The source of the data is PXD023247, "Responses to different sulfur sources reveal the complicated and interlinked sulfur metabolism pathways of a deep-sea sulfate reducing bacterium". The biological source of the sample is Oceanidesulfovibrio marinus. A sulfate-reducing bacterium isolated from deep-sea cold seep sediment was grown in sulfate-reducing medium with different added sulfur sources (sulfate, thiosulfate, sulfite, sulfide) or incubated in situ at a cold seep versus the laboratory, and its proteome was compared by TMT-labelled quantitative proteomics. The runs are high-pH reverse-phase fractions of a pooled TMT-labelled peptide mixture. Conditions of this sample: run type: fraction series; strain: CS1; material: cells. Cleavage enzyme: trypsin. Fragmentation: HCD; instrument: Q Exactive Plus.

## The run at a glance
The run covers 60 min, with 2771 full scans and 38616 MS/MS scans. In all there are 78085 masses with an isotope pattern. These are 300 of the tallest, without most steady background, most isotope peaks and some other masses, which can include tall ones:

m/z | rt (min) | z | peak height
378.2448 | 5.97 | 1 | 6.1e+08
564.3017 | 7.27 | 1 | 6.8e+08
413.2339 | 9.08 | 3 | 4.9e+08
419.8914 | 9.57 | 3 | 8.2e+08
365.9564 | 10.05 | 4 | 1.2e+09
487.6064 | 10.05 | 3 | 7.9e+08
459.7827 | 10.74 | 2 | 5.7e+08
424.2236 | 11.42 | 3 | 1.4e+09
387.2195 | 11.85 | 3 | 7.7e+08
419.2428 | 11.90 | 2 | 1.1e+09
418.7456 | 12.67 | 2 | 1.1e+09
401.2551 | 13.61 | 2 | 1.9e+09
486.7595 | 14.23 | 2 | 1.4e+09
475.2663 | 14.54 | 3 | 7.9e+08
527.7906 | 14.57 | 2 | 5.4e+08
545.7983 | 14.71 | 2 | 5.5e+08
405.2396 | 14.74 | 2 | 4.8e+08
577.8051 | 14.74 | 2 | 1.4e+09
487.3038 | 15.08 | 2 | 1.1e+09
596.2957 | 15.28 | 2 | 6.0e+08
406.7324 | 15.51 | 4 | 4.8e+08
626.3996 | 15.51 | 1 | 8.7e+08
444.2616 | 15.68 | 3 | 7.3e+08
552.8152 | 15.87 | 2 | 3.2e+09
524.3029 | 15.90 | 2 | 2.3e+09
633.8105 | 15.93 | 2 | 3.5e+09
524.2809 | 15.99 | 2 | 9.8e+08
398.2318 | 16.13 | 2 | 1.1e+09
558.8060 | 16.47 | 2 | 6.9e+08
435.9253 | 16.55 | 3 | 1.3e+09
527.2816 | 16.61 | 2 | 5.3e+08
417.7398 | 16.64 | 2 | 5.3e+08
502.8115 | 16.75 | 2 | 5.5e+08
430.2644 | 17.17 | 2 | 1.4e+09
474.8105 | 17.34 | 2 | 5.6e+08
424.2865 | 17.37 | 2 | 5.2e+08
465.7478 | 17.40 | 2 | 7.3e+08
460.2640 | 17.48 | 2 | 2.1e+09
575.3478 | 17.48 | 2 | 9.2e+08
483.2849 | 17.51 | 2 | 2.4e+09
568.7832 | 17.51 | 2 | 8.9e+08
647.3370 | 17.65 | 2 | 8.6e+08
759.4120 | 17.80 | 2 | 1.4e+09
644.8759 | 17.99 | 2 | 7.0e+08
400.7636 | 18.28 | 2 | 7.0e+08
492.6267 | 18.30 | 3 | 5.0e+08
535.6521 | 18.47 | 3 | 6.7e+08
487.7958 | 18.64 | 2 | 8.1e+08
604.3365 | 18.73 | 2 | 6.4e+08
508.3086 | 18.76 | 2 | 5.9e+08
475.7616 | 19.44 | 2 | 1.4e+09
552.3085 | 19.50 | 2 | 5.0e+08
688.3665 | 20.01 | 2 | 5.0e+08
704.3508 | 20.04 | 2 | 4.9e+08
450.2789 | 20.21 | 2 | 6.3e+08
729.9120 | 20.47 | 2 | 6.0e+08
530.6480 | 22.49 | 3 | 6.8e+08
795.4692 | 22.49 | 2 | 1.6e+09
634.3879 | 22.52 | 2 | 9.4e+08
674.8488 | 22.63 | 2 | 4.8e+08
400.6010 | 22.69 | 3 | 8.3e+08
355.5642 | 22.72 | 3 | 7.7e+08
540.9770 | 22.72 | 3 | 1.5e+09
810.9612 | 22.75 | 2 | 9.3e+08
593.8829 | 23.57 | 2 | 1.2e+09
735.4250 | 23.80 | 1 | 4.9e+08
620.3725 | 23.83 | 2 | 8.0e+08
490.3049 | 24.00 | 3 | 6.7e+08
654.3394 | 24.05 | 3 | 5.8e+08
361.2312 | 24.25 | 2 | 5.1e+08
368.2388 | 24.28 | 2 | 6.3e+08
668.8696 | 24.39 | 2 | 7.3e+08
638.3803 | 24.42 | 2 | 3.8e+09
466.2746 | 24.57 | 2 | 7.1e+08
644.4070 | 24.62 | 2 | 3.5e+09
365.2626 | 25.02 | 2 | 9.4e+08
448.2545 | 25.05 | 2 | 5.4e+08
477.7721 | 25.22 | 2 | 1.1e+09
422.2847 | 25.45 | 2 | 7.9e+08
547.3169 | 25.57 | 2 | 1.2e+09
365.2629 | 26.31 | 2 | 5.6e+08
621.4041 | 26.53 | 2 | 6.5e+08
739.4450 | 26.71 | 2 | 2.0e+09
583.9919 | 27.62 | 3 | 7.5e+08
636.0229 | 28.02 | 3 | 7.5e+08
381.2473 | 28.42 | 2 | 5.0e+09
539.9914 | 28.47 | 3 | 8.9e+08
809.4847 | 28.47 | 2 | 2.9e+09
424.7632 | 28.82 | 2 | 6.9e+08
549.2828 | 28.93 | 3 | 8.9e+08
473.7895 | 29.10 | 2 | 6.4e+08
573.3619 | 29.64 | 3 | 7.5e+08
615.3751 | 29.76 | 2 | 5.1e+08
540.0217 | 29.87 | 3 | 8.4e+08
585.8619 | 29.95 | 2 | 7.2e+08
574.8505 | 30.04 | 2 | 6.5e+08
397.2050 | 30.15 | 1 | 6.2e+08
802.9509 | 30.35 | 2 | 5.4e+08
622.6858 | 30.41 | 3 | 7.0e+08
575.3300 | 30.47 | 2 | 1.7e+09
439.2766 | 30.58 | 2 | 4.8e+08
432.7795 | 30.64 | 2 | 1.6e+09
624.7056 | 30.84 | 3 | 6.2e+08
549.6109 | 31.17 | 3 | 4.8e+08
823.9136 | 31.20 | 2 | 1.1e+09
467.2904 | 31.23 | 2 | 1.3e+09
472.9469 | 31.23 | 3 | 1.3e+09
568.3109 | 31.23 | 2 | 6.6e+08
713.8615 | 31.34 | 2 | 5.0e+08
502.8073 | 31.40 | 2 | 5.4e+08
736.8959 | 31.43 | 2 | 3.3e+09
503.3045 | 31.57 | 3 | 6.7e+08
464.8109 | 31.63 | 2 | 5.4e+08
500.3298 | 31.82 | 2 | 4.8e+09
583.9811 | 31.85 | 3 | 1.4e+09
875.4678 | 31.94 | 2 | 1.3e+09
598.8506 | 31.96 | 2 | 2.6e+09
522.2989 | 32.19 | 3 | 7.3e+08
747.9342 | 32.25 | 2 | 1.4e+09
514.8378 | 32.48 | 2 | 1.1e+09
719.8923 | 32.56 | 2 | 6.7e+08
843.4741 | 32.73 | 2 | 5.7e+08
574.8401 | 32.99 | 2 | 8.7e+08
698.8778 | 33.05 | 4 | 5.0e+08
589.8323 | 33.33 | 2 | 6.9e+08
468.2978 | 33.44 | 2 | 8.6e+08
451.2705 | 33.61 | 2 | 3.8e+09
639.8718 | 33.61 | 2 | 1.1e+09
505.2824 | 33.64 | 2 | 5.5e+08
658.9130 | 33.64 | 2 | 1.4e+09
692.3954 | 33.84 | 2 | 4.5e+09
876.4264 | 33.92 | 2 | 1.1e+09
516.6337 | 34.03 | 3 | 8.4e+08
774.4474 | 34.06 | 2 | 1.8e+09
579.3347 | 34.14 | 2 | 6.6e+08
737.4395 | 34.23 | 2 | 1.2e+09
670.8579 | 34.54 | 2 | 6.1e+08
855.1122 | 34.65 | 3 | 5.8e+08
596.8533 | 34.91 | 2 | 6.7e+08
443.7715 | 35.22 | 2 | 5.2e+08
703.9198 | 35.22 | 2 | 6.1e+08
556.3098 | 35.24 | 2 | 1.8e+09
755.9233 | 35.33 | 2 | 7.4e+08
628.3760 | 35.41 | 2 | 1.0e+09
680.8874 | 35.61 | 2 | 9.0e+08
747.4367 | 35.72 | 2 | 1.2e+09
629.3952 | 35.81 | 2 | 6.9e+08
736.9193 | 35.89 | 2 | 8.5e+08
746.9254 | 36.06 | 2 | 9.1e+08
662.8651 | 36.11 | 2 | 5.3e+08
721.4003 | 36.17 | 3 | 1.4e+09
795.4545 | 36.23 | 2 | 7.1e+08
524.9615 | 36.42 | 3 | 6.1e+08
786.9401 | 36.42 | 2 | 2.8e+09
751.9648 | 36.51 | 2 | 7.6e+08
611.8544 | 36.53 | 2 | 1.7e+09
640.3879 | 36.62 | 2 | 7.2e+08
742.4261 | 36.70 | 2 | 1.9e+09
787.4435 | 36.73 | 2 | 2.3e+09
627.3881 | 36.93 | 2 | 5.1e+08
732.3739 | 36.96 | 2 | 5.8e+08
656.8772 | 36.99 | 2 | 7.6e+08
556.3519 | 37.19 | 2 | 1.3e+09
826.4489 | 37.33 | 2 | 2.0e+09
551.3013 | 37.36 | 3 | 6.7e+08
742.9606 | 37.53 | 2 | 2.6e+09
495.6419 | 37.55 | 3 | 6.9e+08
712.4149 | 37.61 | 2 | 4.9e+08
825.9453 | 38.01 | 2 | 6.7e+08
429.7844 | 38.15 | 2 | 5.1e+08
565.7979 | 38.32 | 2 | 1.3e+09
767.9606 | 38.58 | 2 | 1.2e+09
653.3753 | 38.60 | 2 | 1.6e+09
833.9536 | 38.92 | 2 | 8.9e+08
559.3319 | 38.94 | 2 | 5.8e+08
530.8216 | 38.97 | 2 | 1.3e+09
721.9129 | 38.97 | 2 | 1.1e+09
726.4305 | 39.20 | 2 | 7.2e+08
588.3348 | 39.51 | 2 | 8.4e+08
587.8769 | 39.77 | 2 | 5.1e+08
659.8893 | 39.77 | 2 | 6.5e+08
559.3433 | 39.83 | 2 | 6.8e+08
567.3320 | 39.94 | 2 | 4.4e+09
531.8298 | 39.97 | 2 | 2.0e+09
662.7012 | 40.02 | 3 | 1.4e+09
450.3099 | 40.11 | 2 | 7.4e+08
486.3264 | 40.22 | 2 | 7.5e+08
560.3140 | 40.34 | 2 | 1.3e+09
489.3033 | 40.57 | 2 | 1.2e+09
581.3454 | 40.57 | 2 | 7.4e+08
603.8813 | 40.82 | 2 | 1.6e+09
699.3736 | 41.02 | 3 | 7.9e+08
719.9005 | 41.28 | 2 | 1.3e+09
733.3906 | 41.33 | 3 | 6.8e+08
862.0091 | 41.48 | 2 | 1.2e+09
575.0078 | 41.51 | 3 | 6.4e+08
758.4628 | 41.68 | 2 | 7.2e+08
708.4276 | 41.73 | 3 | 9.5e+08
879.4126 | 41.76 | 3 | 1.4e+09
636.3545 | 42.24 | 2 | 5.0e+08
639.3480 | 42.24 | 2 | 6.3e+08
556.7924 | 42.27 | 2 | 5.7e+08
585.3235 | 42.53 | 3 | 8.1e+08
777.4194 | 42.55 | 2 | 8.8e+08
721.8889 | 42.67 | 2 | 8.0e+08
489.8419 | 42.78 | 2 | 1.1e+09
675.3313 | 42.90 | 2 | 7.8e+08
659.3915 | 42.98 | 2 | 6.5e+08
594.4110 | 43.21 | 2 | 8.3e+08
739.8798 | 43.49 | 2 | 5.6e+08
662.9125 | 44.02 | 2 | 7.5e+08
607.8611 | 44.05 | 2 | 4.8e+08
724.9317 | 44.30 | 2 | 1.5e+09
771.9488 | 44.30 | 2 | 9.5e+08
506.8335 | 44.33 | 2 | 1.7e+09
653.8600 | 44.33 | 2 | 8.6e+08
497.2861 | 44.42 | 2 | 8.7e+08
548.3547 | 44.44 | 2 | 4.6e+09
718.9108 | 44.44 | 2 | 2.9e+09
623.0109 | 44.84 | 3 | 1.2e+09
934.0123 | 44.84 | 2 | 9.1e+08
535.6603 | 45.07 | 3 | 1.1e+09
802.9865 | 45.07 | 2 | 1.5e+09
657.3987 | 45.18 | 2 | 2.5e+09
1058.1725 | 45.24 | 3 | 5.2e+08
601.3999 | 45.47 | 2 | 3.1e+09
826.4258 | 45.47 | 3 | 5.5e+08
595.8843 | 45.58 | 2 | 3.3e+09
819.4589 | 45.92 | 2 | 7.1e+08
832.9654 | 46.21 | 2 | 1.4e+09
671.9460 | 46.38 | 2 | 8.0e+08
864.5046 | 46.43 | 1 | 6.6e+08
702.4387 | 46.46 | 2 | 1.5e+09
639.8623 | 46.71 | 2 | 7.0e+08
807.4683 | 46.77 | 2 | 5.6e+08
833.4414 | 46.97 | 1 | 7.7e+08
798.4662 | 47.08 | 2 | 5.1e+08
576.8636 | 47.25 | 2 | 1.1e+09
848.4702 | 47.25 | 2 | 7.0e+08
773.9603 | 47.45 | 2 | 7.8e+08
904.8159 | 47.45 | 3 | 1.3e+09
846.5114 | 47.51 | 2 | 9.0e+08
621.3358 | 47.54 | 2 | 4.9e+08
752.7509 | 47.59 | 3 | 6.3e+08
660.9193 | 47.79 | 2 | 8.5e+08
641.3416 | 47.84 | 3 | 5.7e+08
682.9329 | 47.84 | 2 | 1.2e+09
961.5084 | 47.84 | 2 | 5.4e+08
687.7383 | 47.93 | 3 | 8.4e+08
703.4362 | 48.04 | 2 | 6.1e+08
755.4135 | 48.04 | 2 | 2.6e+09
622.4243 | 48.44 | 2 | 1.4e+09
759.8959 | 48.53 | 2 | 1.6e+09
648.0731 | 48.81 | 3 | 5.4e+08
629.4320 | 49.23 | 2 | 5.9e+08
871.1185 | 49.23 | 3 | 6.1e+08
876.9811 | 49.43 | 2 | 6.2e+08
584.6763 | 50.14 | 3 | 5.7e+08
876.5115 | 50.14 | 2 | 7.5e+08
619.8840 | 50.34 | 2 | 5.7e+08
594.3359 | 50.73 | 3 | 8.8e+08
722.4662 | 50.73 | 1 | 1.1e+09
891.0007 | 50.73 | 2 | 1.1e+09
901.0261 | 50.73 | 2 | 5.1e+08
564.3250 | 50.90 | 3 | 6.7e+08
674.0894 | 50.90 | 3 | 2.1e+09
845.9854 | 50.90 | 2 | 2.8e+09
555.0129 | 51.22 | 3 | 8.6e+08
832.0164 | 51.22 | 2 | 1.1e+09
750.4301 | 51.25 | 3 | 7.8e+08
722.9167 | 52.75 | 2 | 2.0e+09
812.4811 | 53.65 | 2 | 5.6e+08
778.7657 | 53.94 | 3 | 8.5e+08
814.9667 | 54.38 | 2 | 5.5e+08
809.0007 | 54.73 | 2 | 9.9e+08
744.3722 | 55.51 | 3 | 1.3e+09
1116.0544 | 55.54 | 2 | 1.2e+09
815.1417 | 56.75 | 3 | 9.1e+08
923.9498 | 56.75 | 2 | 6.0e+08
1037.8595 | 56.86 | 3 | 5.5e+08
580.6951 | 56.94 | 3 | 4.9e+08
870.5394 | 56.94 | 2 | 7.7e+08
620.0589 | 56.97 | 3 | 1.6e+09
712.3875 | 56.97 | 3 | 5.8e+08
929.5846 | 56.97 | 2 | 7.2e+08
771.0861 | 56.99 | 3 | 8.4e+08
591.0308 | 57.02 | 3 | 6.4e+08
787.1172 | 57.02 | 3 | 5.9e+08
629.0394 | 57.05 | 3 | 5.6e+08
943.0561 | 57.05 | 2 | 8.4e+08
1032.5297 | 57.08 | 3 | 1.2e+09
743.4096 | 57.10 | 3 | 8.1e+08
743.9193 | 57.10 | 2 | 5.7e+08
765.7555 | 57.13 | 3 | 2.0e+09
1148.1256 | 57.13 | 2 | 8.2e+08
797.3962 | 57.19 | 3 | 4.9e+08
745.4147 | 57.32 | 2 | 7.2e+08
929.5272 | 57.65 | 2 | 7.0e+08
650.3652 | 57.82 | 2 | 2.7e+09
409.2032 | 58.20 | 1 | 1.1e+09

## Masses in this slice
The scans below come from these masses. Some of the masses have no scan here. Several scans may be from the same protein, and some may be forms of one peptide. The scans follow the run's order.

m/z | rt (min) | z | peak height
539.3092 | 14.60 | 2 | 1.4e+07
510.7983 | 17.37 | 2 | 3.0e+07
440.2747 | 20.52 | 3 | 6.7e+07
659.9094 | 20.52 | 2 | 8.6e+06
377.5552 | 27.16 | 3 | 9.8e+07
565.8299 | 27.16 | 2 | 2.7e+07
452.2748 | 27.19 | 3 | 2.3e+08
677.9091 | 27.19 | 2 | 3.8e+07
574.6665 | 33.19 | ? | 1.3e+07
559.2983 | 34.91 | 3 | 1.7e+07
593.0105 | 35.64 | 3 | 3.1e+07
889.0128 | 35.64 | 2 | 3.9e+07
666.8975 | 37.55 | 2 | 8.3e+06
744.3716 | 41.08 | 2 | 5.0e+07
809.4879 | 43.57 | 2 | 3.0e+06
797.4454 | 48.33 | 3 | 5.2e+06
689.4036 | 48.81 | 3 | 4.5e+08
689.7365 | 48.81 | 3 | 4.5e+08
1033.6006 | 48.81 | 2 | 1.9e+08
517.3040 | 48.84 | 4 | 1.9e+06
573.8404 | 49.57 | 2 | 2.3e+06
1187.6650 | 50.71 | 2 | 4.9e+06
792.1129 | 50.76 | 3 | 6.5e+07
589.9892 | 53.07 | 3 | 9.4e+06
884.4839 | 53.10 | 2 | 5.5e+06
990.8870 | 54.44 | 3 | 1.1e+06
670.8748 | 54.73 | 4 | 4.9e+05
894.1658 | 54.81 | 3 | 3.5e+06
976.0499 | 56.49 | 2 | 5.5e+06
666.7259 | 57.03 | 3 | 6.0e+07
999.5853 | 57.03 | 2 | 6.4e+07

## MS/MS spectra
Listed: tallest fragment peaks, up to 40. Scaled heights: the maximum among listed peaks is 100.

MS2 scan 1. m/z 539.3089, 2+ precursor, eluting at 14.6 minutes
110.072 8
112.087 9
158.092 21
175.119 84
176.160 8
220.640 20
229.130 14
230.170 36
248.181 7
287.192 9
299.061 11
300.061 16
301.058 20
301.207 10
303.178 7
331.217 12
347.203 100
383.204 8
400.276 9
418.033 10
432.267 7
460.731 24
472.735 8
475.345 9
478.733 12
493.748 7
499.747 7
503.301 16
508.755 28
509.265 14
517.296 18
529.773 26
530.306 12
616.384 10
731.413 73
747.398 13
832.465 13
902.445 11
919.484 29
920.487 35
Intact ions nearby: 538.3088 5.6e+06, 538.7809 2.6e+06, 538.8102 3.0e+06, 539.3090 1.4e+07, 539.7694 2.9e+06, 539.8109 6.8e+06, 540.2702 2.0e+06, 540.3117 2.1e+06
Sequences that fit:
- [TMT6plex]-TTALDTAR (confident, 99%)
Assigned peaks: 347.203 = y3 | 175.119 = y1 | 731.413 = b5 | 230.170 = intact tag | 158.092 = y1-NH3 | 503.301 = b3 | 229.130 = y2-NH3 | 747.398 = y7 | 832.465 = b6 | 530.306 = parent-H2O++ | 331.217 = b1 | 616.384 = b4 | 112.087 = imm(R-NH3) | 432.267 = b2

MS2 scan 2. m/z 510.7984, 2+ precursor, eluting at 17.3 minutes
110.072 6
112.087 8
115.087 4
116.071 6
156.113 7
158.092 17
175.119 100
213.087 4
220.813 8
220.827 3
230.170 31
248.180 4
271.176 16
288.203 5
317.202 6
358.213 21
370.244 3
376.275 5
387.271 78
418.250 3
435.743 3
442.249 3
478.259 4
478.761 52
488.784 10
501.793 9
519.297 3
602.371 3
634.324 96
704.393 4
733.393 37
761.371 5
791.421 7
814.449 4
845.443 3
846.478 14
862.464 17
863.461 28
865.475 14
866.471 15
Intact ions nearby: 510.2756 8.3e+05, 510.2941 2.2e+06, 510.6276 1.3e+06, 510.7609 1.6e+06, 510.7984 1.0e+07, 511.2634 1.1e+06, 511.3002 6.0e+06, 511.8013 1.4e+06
Sequences that fit:
- [TMT6plex]-STTDVLR (confident, 99%)
Assigned peaks: 175.119 = y1 | 634.324 = b4 | 387.271 = y3 | 733.393 = b5 | 230.170 = intact tag | 158.092 = y1-NH3 | 271.176 = y2-NH3 | 846.478 = b6 | 501.793 = parent-H2O++ | 112.087 = imm(R-NH3) | 317.202 = b1 | 288.203 = y2 | 704.393 = y6 | 519.297 = b3 | 370.244 = y3-NH3 | 418.250 = b2

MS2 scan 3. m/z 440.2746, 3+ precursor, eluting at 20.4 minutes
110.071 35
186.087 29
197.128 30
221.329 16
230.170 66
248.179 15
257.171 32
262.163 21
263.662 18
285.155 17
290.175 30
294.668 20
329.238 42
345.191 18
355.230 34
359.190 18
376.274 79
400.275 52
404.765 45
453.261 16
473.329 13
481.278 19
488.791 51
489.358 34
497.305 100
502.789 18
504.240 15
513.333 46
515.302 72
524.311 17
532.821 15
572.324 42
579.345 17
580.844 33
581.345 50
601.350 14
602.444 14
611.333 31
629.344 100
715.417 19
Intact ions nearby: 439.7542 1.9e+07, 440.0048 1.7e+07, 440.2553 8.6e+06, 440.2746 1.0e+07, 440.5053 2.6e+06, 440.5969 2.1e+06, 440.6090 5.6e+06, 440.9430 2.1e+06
Sequences that fit:
- [TMT6plex]-SRDELLK[TMT6plex] (probable, 90%)
Assigned peaks: 376.274 = y1 | 230.170 = intact tag | 489.358 = y2 | 294.668 = b3++ | 359.190 = b4++ | 602.444 = y3

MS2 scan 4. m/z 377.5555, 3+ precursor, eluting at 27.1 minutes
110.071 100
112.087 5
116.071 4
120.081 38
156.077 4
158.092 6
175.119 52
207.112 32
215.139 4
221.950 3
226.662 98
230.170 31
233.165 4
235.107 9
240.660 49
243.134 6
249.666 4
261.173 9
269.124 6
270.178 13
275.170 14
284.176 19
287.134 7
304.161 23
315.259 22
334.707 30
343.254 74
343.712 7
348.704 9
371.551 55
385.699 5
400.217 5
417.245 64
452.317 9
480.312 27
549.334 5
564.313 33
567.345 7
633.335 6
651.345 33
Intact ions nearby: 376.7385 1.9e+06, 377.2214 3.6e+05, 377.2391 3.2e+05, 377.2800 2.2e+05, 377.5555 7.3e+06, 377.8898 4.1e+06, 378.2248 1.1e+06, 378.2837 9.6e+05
Sequences that fit:
- [TMT6plex]-LHSFLER (confident, 99%)
Assigned peaks: 110.071 = imm(H) | 343.254 = b1 | 417.245 = y3 | 371.551 = parent-H2O+++ | 175.119 = y1 | 240.660 = b2++ | 120.081 = imm(F) | 651.345 = y5 | 564.313 = y4 | 207.112 = SF-CO internal | 230.170 = intact tag | 480.312 = b2 | 304.161 = y2 | 315.259 = a1 | 284.176 = b3++ | 275.170 = b3-H2O++ | 452.317 = a2 | 348.704 = b4-H2O++ | 235.107 = SF internal | 567.345 = b3 | 287.134 = y2-NH3 | 633.335 = y5-H2O | 243.134 = LE internal | 158.092 = y1-NH3 | 400.217 = y3-NH3 | 549.334 = b3-H2O | 112.087 = imm(R-NH3) | 385.699 = y6-H2O++ | 215.139 = LE-CO internal

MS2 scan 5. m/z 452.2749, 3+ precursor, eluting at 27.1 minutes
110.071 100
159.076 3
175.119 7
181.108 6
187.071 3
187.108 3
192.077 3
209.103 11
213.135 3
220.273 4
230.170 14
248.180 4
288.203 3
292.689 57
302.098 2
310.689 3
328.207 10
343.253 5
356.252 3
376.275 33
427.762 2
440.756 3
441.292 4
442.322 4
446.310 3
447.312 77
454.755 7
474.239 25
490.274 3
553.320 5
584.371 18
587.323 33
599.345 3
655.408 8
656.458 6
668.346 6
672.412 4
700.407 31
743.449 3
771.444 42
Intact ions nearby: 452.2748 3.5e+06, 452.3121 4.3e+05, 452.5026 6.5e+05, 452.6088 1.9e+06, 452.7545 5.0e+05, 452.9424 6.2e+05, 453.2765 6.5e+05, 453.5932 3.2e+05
Sequences that fit:
- [TMT6plex]-EDLLAHAK[TMT6plex] (confident, 99%)
Assigned peaks: 110.071 = imm(H) | 447.312 = y2 | 292.689 = y3++ | 771.444 = b5 | 376.275 = y1 | 587.323 = b3 | 700.407 = b4 | 474.239 = b2 | 584.371 = y3 | 230.170 = intact tag | 209.103 = AH internal | 328.207 = y4++ | 655.408 = y4 | 454.755 = b6++ | 181.108 = AH-CO internal | 441.292 = y6++ | 672.412 = a4 | 743.449 = a5 | 490.274 = b7++

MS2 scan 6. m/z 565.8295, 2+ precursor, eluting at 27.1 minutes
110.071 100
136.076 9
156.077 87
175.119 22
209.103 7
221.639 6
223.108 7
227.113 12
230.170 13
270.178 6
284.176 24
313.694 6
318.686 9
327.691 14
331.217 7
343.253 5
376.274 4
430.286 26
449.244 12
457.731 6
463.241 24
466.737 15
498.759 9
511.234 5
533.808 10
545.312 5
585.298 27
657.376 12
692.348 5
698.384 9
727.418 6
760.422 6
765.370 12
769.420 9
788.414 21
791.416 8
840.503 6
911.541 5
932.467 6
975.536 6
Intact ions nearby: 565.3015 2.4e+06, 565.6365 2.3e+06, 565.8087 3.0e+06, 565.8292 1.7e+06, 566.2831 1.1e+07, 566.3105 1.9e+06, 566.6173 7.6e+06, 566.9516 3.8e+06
Sequences that fit:
- [TMT6plex]-LHSFLER (likely, 80%)
Assigned peaks: 110.071 = imm(H) | 175.119 = y1 | 788.414 = y6 | 230.170 = intact tag | 343.253 = b1
Probable co-eluting peptide: [TMT6plex]-LEQGMHALPSPER (3+, m/z 565.30): 585.298 = y5 | 657.376 = b4 | 698.384 = y6 | 769.420 = y7

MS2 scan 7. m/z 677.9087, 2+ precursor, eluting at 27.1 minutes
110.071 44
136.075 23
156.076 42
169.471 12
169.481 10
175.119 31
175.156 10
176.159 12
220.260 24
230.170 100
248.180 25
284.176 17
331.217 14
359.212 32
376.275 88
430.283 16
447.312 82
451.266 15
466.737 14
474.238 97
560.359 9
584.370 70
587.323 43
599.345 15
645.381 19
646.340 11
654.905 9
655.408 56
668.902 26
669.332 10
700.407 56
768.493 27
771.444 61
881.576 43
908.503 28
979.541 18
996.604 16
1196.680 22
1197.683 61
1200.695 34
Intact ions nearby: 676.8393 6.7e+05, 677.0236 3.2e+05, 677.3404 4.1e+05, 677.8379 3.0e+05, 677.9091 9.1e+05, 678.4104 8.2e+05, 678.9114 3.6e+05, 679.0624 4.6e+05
Same neutral mass as scan 5, in a different charge state and at about the same time. Shared peaks include scan 5's b2, b3, b4, b5, y1, y2, y3 and y4.
Sequences that fit:
- [TMT6plex]-EDLLAHAK[TMT6plex] (confident, 99%)
Assigned peaks: 230.170 = intact tag | 474.238 = b2 | 376.275 = y1 | 447.312 = y2 | 584.370 = y3 | 771.444 = b5 | 655.408 = y4 | 700.407 = b4 | 110.071 = imm(H) | 587.323 = b3 | 881.576 = y6 | 359.212 = b1 | 908.503 = b6 | 768.493 = y5 | 668.902 = parent-H2O++ | 979.541 = b7 | 430.283 = y2-NH3 | 996.604 = y7 | 331.217 = a1

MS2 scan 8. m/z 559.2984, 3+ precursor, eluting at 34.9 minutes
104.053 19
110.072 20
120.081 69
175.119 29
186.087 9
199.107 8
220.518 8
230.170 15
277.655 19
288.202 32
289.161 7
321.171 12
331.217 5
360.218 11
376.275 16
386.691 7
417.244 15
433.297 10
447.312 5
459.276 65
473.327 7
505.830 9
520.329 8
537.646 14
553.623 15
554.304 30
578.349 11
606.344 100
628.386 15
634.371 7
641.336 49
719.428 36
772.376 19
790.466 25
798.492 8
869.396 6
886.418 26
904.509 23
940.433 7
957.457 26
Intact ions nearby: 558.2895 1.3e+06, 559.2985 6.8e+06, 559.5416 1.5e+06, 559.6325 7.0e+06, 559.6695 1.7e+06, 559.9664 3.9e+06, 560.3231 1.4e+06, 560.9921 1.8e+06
Sequences that fit:
- [TMT6plex]-TQFLANMSHEIR (confident, 99%)
Assigned peaks: 606.344 = b3 | 120.081 = imm(F) | 459.276 = b2 | 641.336 = y5 | 719.428 = b4 | 288.202 = y2 | 554.304 = y4 | 175.119 = y1 | 957.457 = y8 | 886.418 = y7 | 790.466 = b5 | 904.509 = b6 | 110.072 = imm(H) | 277.655 = y4++ | 104.053 = imm(M) | 772.376 = y6 | 230.170 = intact tag | 417.244 = y3 | 553.623 = parent-NH3+++ | 321.171 = y5++ | 578.349 = a3 | 186.087 = AN internal | 940.433 = y8-NH3 | 386.691 = y6++ | 869.396 = y7-NH3 | 331.217 = b1

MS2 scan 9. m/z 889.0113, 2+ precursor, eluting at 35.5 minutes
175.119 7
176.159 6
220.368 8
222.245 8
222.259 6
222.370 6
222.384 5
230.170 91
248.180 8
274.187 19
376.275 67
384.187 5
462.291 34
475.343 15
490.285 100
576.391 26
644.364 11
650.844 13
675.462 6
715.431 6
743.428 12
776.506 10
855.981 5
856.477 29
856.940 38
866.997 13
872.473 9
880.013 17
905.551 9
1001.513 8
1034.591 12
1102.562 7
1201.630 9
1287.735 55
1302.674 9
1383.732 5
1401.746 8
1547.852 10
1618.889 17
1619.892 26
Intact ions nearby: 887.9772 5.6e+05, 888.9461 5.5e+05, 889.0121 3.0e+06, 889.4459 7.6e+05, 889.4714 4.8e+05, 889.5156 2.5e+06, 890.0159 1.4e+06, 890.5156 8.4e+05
Sequences that fit:
- [TMT6plex]-PYPGVEETVTVK[TMT6plex] (confident, 99%)
Assigned peaks: 490.285 = b2 | 230.170 = intact tag | 376.275 = y1 | 1287.735 = y10 | 462.291 = a2 | 576.391 = y3 | 880.013 = parent-H2O++ | 475.343 = y2 | 1034.591 = y7 | 743.428 = b5 | 644.364 = b4 | 776.506 = y5 | 905.551 = y6 | 1201.630 = b9 | 1302.674 = b10 | 872.473 = b6 | 1401.746 = b11 | 1001.513 = b7 | 1102.562 = b8 | 675.462 = y4 | 715.431 = a5 | 1383.732 = b11-H2O

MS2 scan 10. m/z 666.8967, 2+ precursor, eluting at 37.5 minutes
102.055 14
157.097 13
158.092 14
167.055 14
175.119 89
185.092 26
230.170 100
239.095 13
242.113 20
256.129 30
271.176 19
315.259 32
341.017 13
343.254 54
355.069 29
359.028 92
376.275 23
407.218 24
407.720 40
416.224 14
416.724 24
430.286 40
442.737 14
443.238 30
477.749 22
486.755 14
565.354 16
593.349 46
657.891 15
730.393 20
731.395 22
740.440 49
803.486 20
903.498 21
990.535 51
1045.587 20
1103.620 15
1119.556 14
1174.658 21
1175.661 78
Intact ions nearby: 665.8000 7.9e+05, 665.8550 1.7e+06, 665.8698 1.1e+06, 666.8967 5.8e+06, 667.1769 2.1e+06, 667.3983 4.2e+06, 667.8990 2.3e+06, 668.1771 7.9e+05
Sequences that fit:
- [TMT6plex]-LSYPLGGQLR (confident, 99%)
Assigned peaks: 230.170 = intact tag | 175.119 = y1 | 343.254 = b1 | 990.535 = y9 | 740.440 = y7 | 593.349 = b3 | 430.286 = b2 | 315.259 = a1 | 903.498 = y8 | 1045.587 = b8 | 803.486 = b5 | 271.176 = y2-NH3 | 565.354 = a3 | 657.891 = parent-H2O++ | 158.092 = y1-NH3

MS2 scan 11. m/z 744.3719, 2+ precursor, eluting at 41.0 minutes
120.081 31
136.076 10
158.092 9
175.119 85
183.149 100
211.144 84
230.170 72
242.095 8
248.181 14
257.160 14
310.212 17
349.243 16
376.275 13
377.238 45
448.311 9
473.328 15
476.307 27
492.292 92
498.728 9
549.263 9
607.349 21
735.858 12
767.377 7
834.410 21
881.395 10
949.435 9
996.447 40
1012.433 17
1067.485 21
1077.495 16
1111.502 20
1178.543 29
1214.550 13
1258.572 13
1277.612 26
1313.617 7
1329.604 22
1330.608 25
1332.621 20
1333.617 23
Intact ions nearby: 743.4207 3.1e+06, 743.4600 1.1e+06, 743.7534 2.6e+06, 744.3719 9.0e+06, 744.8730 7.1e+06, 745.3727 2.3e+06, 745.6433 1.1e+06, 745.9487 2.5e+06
Sequences that fit:
- [TMT6plex]-FVMC[Carbamidomethyl]NDAFVR (confident, 99%)
Assigned peaks: 492.292 = y4 | 175.119 = y1 | 230.170 = intact tag | 377.238 = b1 | 996.447 = b6 | 120.081 = imm(F) | 476.307 = b2 | 1067.485 = b7 | 607.349 = b3 | 1111.502 = y9 | 1012.433 = y8 | 349.243 = a1 | 257.160 = y2-NH3 | 1214.550 = b8 | 735.858 = parent-NH3++ | 881.395 = y7 | 448.311 = a2 | 158.092 = y1-NH3 | 1313.617 = b9 | 767.377 = b4

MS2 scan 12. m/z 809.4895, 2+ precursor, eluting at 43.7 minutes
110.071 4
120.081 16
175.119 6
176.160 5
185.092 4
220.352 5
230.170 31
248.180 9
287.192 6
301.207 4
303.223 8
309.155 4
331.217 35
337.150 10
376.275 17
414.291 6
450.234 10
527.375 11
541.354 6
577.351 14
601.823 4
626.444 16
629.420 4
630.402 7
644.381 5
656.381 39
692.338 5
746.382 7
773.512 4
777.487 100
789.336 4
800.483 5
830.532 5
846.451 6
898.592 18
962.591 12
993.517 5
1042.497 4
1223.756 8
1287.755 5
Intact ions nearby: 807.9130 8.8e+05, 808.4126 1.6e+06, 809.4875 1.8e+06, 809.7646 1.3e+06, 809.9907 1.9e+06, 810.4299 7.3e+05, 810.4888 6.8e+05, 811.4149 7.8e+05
Sequences that fit: unknown

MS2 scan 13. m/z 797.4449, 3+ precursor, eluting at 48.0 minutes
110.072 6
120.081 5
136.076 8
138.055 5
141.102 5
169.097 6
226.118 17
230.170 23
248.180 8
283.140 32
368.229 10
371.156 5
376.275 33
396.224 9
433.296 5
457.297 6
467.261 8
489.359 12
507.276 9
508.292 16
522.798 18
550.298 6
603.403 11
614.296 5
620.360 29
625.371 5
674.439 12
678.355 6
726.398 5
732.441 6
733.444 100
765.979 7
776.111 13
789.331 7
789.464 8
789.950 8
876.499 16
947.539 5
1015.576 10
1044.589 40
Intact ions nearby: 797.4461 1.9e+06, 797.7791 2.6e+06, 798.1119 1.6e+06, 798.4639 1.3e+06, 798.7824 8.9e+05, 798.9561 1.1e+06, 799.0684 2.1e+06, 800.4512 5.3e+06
Sequences that fit:
- [TMT6plex]-NYLIPQGLAM[Oxidation]PASDANLK[TMT6plex] (confident, 99%)
Assigned peaks: 733.444 = b4 | 1044.589 = y8 | 376.275 = y1 | 283.140 = PQG internal | 620.360 = b3 | 230.170 = intact tag | 522.798 = y8++ | 226.118 = PQ internal | 876.499 = y6 | 776.111 = parent-CH4SO+++ | 489.359 = y2 | 674.439 = y4 | 603.403 = y3 | 1015.576 = b7 | 507.276 = b2 | 396.224 = IPQG internal | 789.464 = y5 | 467.261 = PQGLA internal | 136.076 = imm(Y) | 169.097 = PA internal | 141.102 = PA-CO internal | 614.296 = PQGLAM[Oxidation] internal | 947.539 = y7 | 371.156 = PASD internal

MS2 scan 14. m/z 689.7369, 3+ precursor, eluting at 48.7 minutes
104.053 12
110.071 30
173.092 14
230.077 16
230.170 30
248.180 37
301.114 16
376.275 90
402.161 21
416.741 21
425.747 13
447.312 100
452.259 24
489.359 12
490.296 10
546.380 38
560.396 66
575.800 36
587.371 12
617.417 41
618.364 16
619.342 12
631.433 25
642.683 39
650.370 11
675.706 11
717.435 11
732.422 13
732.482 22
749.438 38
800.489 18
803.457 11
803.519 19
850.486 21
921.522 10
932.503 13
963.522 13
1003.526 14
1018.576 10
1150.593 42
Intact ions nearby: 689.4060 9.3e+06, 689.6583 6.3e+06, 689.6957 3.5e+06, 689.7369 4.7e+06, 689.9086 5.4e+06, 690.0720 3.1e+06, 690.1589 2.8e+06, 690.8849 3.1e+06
Sequences that fit:
- [TMT6plex]-LYGSVTANDIATAIAK[TMT6plex] as its M+1 isotope (confident, 99%)
Assigned peaks: 447.312 = y2 | 376.275 = y1 | 560.396 = y3 | 1150.593 = b9 | 749.438 = b5 | 230.170 = intact tag | 631.433 = y4 | 732.482 = y5 | 850.486 = b6 | 402.161 = TAND internal | 803.519 = y6 | 230.077 = ND internal | 301.114 = AND internal | 173.092 = TA internal | 650.370 = b4 | 921.522 = b7

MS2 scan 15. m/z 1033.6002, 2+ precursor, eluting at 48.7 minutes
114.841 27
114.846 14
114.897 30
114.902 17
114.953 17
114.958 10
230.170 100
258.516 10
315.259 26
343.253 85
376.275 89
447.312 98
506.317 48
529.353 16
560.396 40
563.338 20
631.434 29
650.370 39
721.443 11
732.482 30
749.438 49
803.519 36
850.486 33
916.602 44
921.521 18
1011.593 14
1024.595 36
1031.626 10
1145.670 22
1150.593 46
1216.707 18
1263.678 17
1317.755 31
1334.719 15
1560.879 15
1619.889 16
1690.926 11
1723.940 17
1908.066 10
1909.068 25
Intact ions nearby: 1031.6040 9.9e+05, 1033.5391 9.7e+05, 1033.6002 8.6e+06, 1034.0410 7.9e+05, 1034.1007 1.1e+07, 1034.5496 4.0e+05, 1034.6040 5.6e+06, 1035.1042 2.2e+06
Sequences that fit:
- [TMT6plex]-LYGSVTANDIATAIAK[TMT6plex] (confident, 99%)
Assigned peaks: 230.170 = intact tag | 447.312 = y2 | 376.275 = y1 | 343.253 = b1 | 749.438 = b5 | 506.317 = b2 | 1150.593 = b9 | 916.602 = y7 | 560.396 = y3 | 650.370 = b4 | 1024.595 = parent-H2O++ | 803.519 = y6 | 850.486 = b6 | 1317.755 = y11 | 732.482 = y5 | 631.434 = y4 | 315.259 = a1 | 1145.670 = y9 | 563.338 = b3 | 1216.707 = y10 | 921.521 = b7 | 1723.940 = y15 | 1263.678 = b10 | 1619.889 = b14 | 1334.719 = b11 | 1560.879 = y14 | 721.443 = a5 | 1690.926 = b15 | 1031.626 = y8

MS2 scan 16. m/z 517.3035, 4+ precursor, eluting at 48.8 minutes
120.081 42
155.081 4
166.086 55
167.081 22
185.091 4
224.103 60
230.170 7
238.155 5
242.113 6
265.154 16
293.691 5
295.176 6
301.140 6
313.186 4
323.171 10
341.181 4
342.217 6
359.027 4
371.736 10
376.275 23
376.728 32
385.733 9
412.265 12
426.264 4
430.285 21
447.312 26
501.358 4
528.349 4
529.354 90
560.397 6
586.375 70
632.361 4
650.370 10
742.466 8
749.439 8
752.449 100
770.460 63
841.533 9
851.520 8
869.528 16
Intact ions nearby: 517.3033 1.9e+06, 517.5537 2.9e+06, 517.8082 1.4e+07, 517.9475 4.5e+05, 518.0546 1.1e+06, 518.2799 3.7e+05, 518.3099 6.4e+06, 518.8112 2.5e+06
Same neutral mass as scan 15, in a different charge state and at about the same time. The peaks in common include that scan's b4, b5, y1, y2 and y3.
Sequences that fit:
- [TMT6plex]-LYGSVTANDIATAIAK[TMT6plex] (probable, 90%)
Assigned peaks: 447.312 = y2 | 376.275 = y1 | 430.285 = y2-NH3 | 650.370 = b4 | 749.439 = b5 | 230.170 = intact tag | 560.397 = y3 | 632.361 = b4-H2O

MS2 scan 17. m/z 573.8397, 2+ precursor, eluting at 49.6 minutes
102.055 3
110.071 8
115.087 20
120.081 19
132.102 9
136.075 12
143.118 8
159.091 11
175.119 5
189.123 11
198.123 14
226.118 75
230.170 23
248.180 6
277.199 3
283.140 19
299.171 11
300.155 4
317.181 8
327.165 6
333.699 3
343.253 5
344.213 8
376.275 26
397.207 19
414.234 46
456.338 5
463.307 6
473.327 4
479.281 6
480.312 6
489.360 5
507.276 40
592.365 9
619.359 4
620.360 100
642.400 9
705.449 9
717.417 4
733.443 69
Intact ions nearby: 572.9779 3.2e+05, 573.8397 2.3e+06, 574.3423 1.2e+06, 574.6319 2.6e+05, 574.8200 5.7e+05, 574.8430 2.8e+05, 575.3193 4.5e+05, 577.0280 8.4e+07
Against scan 13, this peptide measures about 1243.65 Da lighter. The peaks in common include that scan's b2, b3 and b4.
Sequences that fit:
- [TMT6plex]-NYLIPQGL (confident, 99%)
Assigned peaks: 620.360 = b3 | 226.118 = PQ internal | 733.443 = b4 | 414.234 = y4 | 507.276 = b2 | 230.170 = intact tag | 283.140 = PQG internal | 397.207 = y4-NH3 | 198.123 = PQ-CO internal | 136.075 = imm(Y) | 189.123 = y2 | 299.171 = y3-H2O | 132.102 = y1 | 592.365 = a3 | 705.449 = a4 | 317.181 = y3 | 344.213 = b1 | 479.281 = a2 | 300.155 = y3-NH3

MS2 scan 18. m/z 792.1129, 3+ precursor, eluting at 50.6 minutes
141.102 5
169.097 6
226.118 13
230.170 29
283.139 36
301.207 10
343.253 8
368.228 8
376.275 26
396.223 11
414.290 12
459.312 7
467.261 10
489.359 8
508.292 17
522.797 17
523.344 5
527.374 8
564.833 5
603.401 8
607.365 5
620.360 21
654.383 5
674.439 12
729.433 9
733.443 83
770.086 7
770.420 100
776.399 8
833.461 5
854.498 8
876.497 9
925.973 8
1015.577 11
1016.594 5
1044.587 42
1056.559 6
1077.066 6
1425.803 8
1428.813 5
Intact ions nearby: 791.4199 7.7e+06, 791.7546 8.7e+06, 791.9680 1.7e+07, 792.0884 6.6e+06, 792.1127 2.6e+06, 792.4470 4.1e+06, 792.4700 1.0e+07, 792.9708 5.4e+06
Against scan 13, the neutral mass is about 16.00 Da lighter. The peaks in common include that scan's b7, y1, y2, y3, y4, y6, y8 and y8++.
Sequences that fit:
- [TMT6plex]-NYLIPQGLAMPASDANLK[TMT6plex] (confident, 99%)
Assigned peaks: 733.443 = b4 | 1044.587 = y8 | 283.139 = PQG internal | 230.170 = intact tag | 376.275 = y1 | 620.360 = b3 | 522.797 = y8++ | 674.439 = y4 | 1015.577 = b7 | 396.223 = IPQG internal | 467.261 = PQGLA internal | 876.497 = y6 | 489.359 = y2 | 603.401 = y3

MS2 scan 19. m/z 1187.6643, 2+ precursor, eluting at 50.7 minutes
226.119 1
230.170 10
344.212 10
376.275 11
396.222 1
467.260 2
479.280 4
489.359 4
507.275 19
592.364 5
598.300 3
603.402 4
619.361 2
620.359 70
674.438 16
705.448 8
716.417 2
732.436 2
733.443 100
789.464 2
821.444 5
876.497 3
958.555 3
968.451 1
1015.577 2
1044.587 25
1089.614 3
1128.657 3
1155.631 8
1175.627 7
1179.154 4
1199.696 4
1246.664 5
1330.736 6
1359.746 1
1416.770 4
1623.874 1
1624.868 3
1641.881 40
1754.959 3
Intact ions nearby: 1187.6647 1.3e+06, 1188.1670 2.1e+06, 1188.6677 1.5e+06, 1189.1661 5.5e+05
The same neutral mass as scan 18, at another charge and at about the same time. Recurring here: that scan's b4, b7, y1, y2, y3, y4, y6 and y8.
Sequences that fit:
- [TMT6plex]-NYLIPQGLAMPASDANLK[TMT6plex] (confident, 99%)
Assigned peaks: 733.443 = b4 | 620.359 = b3 | 1641.881 = y14 | 1044.587 = y8 | 507.275 = b2 | 674.438 = y4 | 376.275 = y1 | 344.212 = b1 | 230.170 = intact tag | 705.448 = a4 | 1175.627 = y9 | 1330.736 = b10 | 1246.664 = y10 | 592.364 = a3 | 821.444 = y14++ | 1416.770 = y12 | 1199.696 = b9 | 479.280 = a2 | 1179.154 = parent-NH3++ | 489.359 = y2 | 603.402 = y3 | 958.555 = b6 | 598.300 = PQGLAM internal | 1128.657 = b8 | 876.497 = y6 | 1624.868 = y14-H2O M+1 | 1754.959 = y15 | 1015.577 = b7 | 789.464 = y5 | 716.417 = b4-NH3 | 467.260 = PQGLA internal | 1623.874 = y14-H2O | 1359.746 = y11 | 226.119 = PQ internal | 396.222 = IPQG internal

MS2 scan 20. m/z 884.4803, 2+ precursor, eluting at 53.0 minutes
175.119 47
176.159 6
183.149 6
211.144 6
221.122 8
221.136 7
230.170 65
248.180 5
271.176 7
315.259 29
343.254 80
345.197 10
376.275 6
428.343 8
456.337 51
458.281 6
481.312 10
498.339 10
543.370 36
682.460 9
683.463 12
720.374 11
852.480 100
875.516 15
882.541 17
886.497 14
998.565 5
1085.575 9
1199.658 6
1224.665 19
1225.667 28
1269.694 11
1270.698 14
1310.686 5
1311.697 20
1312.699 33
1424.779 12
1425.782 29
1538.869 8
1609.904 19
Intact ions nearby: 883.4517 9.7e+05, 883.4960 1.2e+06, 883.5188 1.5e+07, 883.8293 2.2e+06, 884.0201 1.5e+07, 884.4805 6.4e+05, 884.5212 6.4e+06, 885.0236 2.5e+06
Sequences that fit:
- [TMT6plex]-DLFDVVTAGVVTM[Oxidation]R (probable, 90%)
Assigned peaks: 852.480 = parent-CH4SO++ | 230.170 = intact tag | 175.119 = y1 | 720.374 = b4 | 345.197 = b1 | 458.281 = b2 | 1310.686 = y12

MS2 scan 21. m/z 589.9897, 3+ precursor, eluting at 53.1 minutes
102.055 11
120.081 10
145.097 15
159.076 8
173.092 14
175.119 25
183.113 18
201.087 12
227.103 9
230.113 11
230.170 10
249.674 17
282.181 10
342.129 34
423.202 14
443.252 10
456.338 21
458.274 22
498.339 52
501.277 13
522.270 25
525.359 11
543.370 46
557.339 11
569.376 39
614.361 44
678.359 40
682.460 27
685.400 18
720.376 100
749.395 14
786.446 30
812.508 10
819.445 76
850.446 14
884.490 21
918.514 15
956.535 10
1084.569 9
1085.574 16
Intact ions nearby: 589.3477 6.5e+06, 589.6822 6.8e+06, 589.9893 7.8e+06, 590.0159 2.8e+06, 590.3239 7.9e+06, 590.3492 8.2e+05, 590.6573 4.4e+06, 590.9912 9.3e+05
Sequences that fit:
- [TMT6plex]-DLFDVVTAGVVTM[Oxidation]R (confident, 99%)
Assigned peaks: 720.376 = b4 | 819.445 = b5 | 614.361 = y6-CH4SO | 678.359 = y6 | 786.446 = y8-CH4SO | 175.119 = y1 | 522.270 = y4 | 458.274 = y4-CH4SO | 685.400 = y7-CH4SO | 918.514 = b6 | 850.446 = y8 | 749.395 = y7 | 423.202 = y3 | 230.113 = TAG internal | 557.339 = y5-CH4SO | 230.170 = intact tag | 120.081 = imm(F)
Probable co-eluting peptide: [TMT6plex]-LISPEDAELAPILR (3+, m/z 589.35): 456.338 = b2 | 498.339 = y4 | 543.370 = b3 | 569.376 = y5 | 682.460 = y6 | 884.490 = b6 | 1084.569 = b8

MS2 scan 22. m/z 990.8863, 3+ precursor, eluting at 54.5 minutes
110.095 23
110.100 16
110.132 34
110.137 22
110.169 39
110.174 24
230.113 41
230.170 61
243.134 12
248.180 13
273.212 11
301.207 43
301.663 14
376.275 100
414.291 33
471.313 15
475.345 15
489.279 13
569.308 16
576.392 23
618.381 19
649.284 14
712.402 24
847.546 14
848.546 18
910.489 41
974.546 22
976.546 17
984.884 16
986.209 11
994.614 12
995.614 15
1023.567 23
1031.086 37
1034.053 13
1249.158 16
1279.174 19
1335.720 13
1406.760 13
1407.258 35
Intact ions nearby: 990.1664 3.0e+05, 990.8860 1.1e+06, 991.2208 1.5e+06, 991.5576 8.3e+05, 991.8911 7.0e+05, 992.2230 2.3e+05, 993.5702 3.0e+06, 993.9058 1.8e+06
Against scan 9, this peptide measures about 1193.63 Da heavier. The peaks in common include scan 9's y1, y2 and y3.
Sequences that fit:
- [TMT6plex]-ALGFYEIPFRPYPGVEETVTVK[TMT6plex] (probable, 90%)
Assigned peaks: 376.275 = y1 | 230.170 = intact tag | 301.207 = b1 | 910.489 = b6 | 1031.086 = y16++ | 414.291 = b2 | 712.402 = b10++ | 1023.567 = b7 | 576.392 = y3 | 974.546 = y15++ | 618.381 = b4 | 1279.174 = y20++ | 984.884 = parent-H2O+++ | 475.345 = y2 | 471.313 = b3 | 1335.720 = y21++ | 1406.760 = b10-NH3 | 243.134 = EI internal | 273.212 = a1

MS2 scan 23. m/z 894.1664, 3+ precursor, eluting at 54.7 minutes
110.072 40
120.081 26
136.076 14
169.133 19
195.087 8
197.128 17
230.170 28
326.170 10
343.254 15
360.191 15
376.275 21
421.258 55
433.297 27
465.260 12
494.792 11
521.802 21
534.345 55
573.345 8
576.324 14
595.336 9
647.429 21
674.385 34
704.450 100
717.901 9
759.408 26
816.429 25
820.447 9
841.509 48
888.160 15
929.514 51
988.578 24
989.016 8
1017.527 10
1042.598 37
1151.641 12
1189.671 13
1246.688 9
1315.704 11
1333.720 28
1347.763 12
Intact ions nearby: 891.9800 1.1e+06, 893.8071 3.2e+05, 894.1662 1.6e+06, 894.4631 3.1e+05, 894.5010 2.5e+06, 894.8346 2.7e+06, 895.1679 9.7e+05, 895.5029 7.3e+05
Sequences that fit:
- [TMT6plex]-LTEADGIIFGSPVYFHGITGK[TMT6plex] (confident, 99%)
Assigned peaks: 704.450 = y5 | 421.258 = y6++ | 534.345 = y3 | 929.514 = b7 | 841.509 = y6 | 110.072 = imm(H) | 1042.598 = b8 | 674.385 = y10++ | 1333.720 = b11 | 230.170 = intact tag | 433.297 = y2 | 759.408 = b5 | 120.081 = imm(F) | 816.429 = b6 | 988.578 = y7 | 376.275 = y1 | 647.429 = y4 | 169.133 = PV-CO internal | 197.128 = PV internal | 888.160 = parent-H2O+++ | 343.254 = b1 | 360.191 = PVY internal | 576.324 = y8++ | 136.076 = imm(Y) | 1189.671 = b9 | 1347.763 = y10 | 1151.641 = y8 | 494.792 = y7++ | 1315.704 = b11-H2O | 1017.527 = b17++ | 1246.688 = b10 | 717.901 = y11++ | 573.345 = b3 | 989.016 = b16++ | 195.087 = HG internal

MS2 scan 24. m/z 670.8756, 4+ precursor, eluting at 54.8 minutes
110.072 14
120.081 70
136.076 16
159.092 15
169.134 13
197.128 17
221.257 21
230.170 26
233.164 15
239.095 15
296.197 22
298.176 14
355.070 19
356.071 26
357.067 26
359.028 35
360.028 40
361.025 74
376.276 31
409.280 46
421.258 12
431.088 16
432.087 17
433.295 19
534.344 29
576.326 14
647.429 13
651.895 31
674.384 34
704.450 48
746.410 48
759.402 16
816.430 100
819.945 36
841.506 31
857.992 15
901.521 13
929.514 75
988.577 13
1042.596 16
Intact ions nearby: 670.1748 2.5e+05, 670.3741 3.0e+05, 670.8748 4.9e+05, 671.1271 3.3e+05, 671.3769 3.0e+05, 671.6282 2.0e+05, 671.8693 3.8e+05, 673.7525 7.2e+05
The same neutral mass as scan 23, at another charge and at about the same time. Shared peaks include that scan's y3, y4, y5, y6, y6++, y7, y8++ and y10++.
Sequences that fit:
- [TMT6plex]-LTEADGIIFGSPVYFHGITGK[TMT6plex] (confident, 99%)
Assigned peaks: 816.430 = b6 | 929.514 = b7 | 120.081 = imm(F) | 746.410 = y12++ | 704.450 = y5 | 819.945 = y13++ | 674.384 = y10++ | 841.506 = y6 | 376.276 = y1 | 534.344 = y3 | 230.170 = intact tag | 433.295 = y2 | 197.128 = PV internal | 1042.596 = b8 | 136.076 = imm(Y) | 759.402 = b5 | 576.326 = y8++ | 110.072 = imm(H) | 901.521 = a7 | 169.134 = PV-CO internal | 647.429 = y4 | 988.577 = y7 | 421.258 = y6++

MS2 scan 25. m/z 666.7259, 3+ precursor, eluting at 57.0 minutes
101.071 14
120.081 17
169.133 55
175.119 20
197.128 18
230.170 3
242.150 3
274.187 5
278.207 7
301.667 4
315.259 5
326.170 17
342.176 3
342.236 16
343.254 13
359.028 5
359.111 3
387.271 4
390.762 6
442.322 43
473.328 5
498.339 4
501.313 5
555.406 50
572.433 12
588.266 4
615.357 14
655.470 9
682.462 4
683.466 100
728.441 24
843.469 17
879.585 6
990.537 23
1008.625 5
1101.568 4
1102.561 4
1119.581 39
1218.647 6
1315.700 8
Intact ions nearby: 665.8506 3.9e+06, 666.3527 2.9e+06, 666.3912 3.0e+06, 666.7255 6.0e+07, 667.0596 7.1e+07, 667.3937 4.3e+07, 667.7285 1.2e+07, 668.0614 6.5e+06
Sequences that fit:
- [TMT6plex]-IVLQPVEFDLNNLVR (confident, 99%)
Assigned peaks: 683.466 = b4 | 169.133 = PV-CO internal | 555.406 = b3 | 442.322 = b2 | 1119.581 = y9 | 728.441 = y6 | 990.537 = y8 | 175.119 = y1 | 197.128 = PV internal | 120.081 = imm(F) | 843.469 = y7 | 326.170 = PVE internal | 615.357 = y5 | 101.071 = imm(Q) | 343.254 = b1 | 655.470 = a4 | 1315.700 = y11 | 1218.647 = y10 | 879.585 = b6 | 274.187 = y2 | 501.313 = y4 | 315.259 = a1 | 1008.625 = b7 | 387.271 = y3 | 1102.561 = y9-NH3 | 588.266 = PVEFD internal | 1101.568 = y9-H2O | 342.176 = LNN internal | 230.170 = intact tag | 242.150 = LQ internal

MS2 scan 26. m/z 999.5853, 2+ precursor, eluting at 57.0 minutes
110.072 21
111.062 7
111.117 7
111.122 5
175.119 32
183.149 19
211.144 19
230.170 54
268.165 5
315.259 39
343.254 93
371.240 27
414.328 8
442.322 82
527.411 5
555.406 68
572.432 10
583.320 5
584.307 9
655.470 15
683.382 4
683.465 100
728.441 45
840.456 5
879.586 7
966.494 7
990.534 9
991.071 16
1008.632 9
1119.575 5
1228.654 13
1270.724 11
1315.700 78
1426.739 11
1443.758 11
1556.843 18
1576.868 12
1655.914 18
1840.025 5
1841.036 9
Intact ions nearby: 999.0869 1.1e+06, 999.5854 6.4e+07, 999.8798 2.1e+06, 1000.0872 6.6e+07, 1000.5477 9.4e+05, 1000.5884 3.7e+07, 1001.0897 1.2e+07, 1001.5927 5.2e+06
The same neutral mass as scan 25, in a different charge state and at about the same time. Recurring here: that scan's b4, b6, b7, y1, y6, y8, y9 and y11.
Sequences that fit:
- [TMT6plex]-IVLQPVEFDLNNLVR (confident, 99%)
Assigned peaks: 683.465 = b4 | 343.254 = b1 | 442.322 = b2 | 1315.700 = y11 | 555.406 = b3 | 230.170 = intact tag | 728.441 = y6 | 315.259 = a1 | 175.119 = y1 | 1556.843 = y13 | 1655.914 = y14 | 991.071 = parent-NH3++ | 655.470 = a4 | 1270.724 = b9 | 1443.758 = y12 | 1426.739 = y12-NH3 | 990.534 = y8 | 1008.632 = b7 | 414.328 = a2 | 879.586 = b6 | 527.411 = a3 | 1119.575 = y9

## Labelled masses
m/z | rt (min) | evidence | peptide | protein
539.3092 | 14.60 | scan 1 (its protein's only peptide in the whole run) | [TMT6plex]-TTALDTAR | D-alanyl-D-alanine carboxypeptidase (A0ABX6NH01) (rests on one peptide)
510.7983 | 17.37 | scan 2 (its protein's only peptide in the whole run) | [TMT6plex]-STTDVLR | Prepilin-type N-terminal cleavage/methylation domain-containing protein (A0A6P1ZLT7) (rests on one peptide)
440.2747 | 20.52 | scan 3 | [TMT6plex]-SRDELLK[TMT6plex] | histidine kinase (A0A6P1ZL53)
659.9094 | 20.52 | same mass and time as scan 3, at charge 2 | [TMT6plex]-SRDELLK[TMT6plex] | histidine kinase (A0A6P1ZL53)
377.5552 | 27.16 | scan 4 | [TMT6plex]-LHSFLER | Flavodoxin family protein (A0ABX6NFV2)
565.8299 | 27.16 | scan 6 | [TMT6plex]-LHSFLER (uncertain) | Flavodoxin family protein (A0ABX6NFV2), if the peptide is right
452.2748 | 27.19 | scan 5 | [TMT6plex]-EDLLAHAK[TMT6plex] | Quinone oxidoreductase (A0ABX6NHS4)
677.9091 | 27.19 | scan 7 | [TMT6plex]-EDLLAHAK[TMT6plex] | Quinone oxidoreductase (A0ABX6NHS4)
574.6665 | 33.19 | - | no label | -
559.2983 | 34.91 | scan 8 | [TMT6plex]-TQFLANMSHEIR | histidine kinase (A0A6P1ZL53)
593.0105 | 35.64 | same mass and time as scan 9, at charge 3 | [TMT6plex]-PYPGVEETVTVK[TMT6plex] | rplI
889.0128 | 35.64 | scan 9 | [TMT6plex]-PYPGVEETVTVK[TMT6plex] | rplI
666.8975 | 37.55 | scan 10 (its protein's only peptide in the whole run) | [TMT6plex]-LSYPLGGQLR | Carboxypeptidase regulatory-like domain-containing protein (A0ABX6NK73) (rests on one peptide)
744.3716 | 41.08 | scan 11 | [TMT6plex]-FVMC[Carbamidomethyl]NDAFVR | histidine kinase (A0A6P1ZL53)
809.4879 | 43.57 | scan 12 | no label | -
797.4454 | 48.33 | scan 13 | [TMT6plex]-NYLIPQGLAM[Oxidation]PASDANLK[TMT6plex] | rplI
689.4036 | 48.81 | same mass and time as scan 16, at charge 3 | [TMT6plex]-LYGSVTANDIATAIAK[TMT6plex] | rplI
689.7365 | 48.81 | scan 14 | [TMT6plex]-LYGSVTANDIATAIAK[TMT6plex] as its M+1 isotope | rplI
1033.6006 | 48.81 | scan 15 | [TMT6plex]-LYGSVTANDIATAIAK[TMT6plex] | rplI
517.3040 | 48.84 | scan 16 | [TMT6plex]-LYGSVTANDIATAIAK[TMT6plex] | rplI
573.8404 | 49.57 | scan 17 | [TMT6plex]-NYLIPQGL | rplI
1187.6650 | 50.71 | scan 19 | [TMT6plex]-NYLIPQGLAMPASDANLK[TMT6plex] | rplI
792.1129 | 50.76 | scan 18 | [TMT6plex]-NYLIPQGLAMPASDANLK[TMT6plex] | rplI
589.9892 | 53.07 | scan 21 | [TMT6plex]-DLFDVVTAGVVTM[Oxidation]R | Quinone oxidoreductase (A0ABX6NHS4)
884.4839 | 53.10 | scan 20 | [TMT6plex]-DLFDVVTAGVVTM[Oxidation]R | Quinone oxidoreductase (A0ABX6NHS4)
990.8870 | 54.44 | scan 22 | [TMT6plex]-ALGFYEIPFRPYPGVEETVTVK[TMT6plex] | rplI
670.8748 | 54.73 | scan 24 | [TMT6plex]-LTEADGIIFGSPVYFHGITGK[TMT6plex] | Flavodoxin family protein (A0ABX6NFV2)
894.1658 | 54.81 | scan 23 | [TMT6plex]-LTEADGIIFGSPVYFHGITGK[TMT6plex] | Flavodoxin family protein (A0ABX6NFV2)
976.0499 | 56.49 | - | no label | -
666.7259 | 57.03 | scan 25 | [TMT6plex]-IVLQPVEFDLNNLVR | histidine kinase (A0A6P1ZL53)
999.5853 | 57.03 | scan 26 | [TMT6plex]-IVLQPVEFDLNNLVR | histidine kinase (A0A6P1ZL53)

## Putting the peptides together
- Scans 3, 8, 11, 25 and 26: 4 peptides of histidine kinase (DQK91_03960, A0A6P1ZL53). These scans cover residues 174-183, 269-275, 288-299 and 353-367 of its 665 residues.
- Scans 4, 23 and 24: 2 peptides of Flavodoxin family protein (E8L03_11345, A0ABX6NFV2). These scans cover residues 80-107 of its 216 residues. Scan 6 may belong here too.
- Scans 5, 7, 20 and 21: 2 peptides of Quinone oxidoreductase (E8L03_10245, A0ABX6NHS4). These scans cover residues 273-294 of its 324 residues.
- Scans 9, 13, 14, 15, 16, 17, 18, 19 and 22: 5 peptides of Large ribosomal subunit protein bL9 (rplI, A0ABX6NK14). These scans cover residues 28-45, 89-104 and 126-147 of its 216 residues.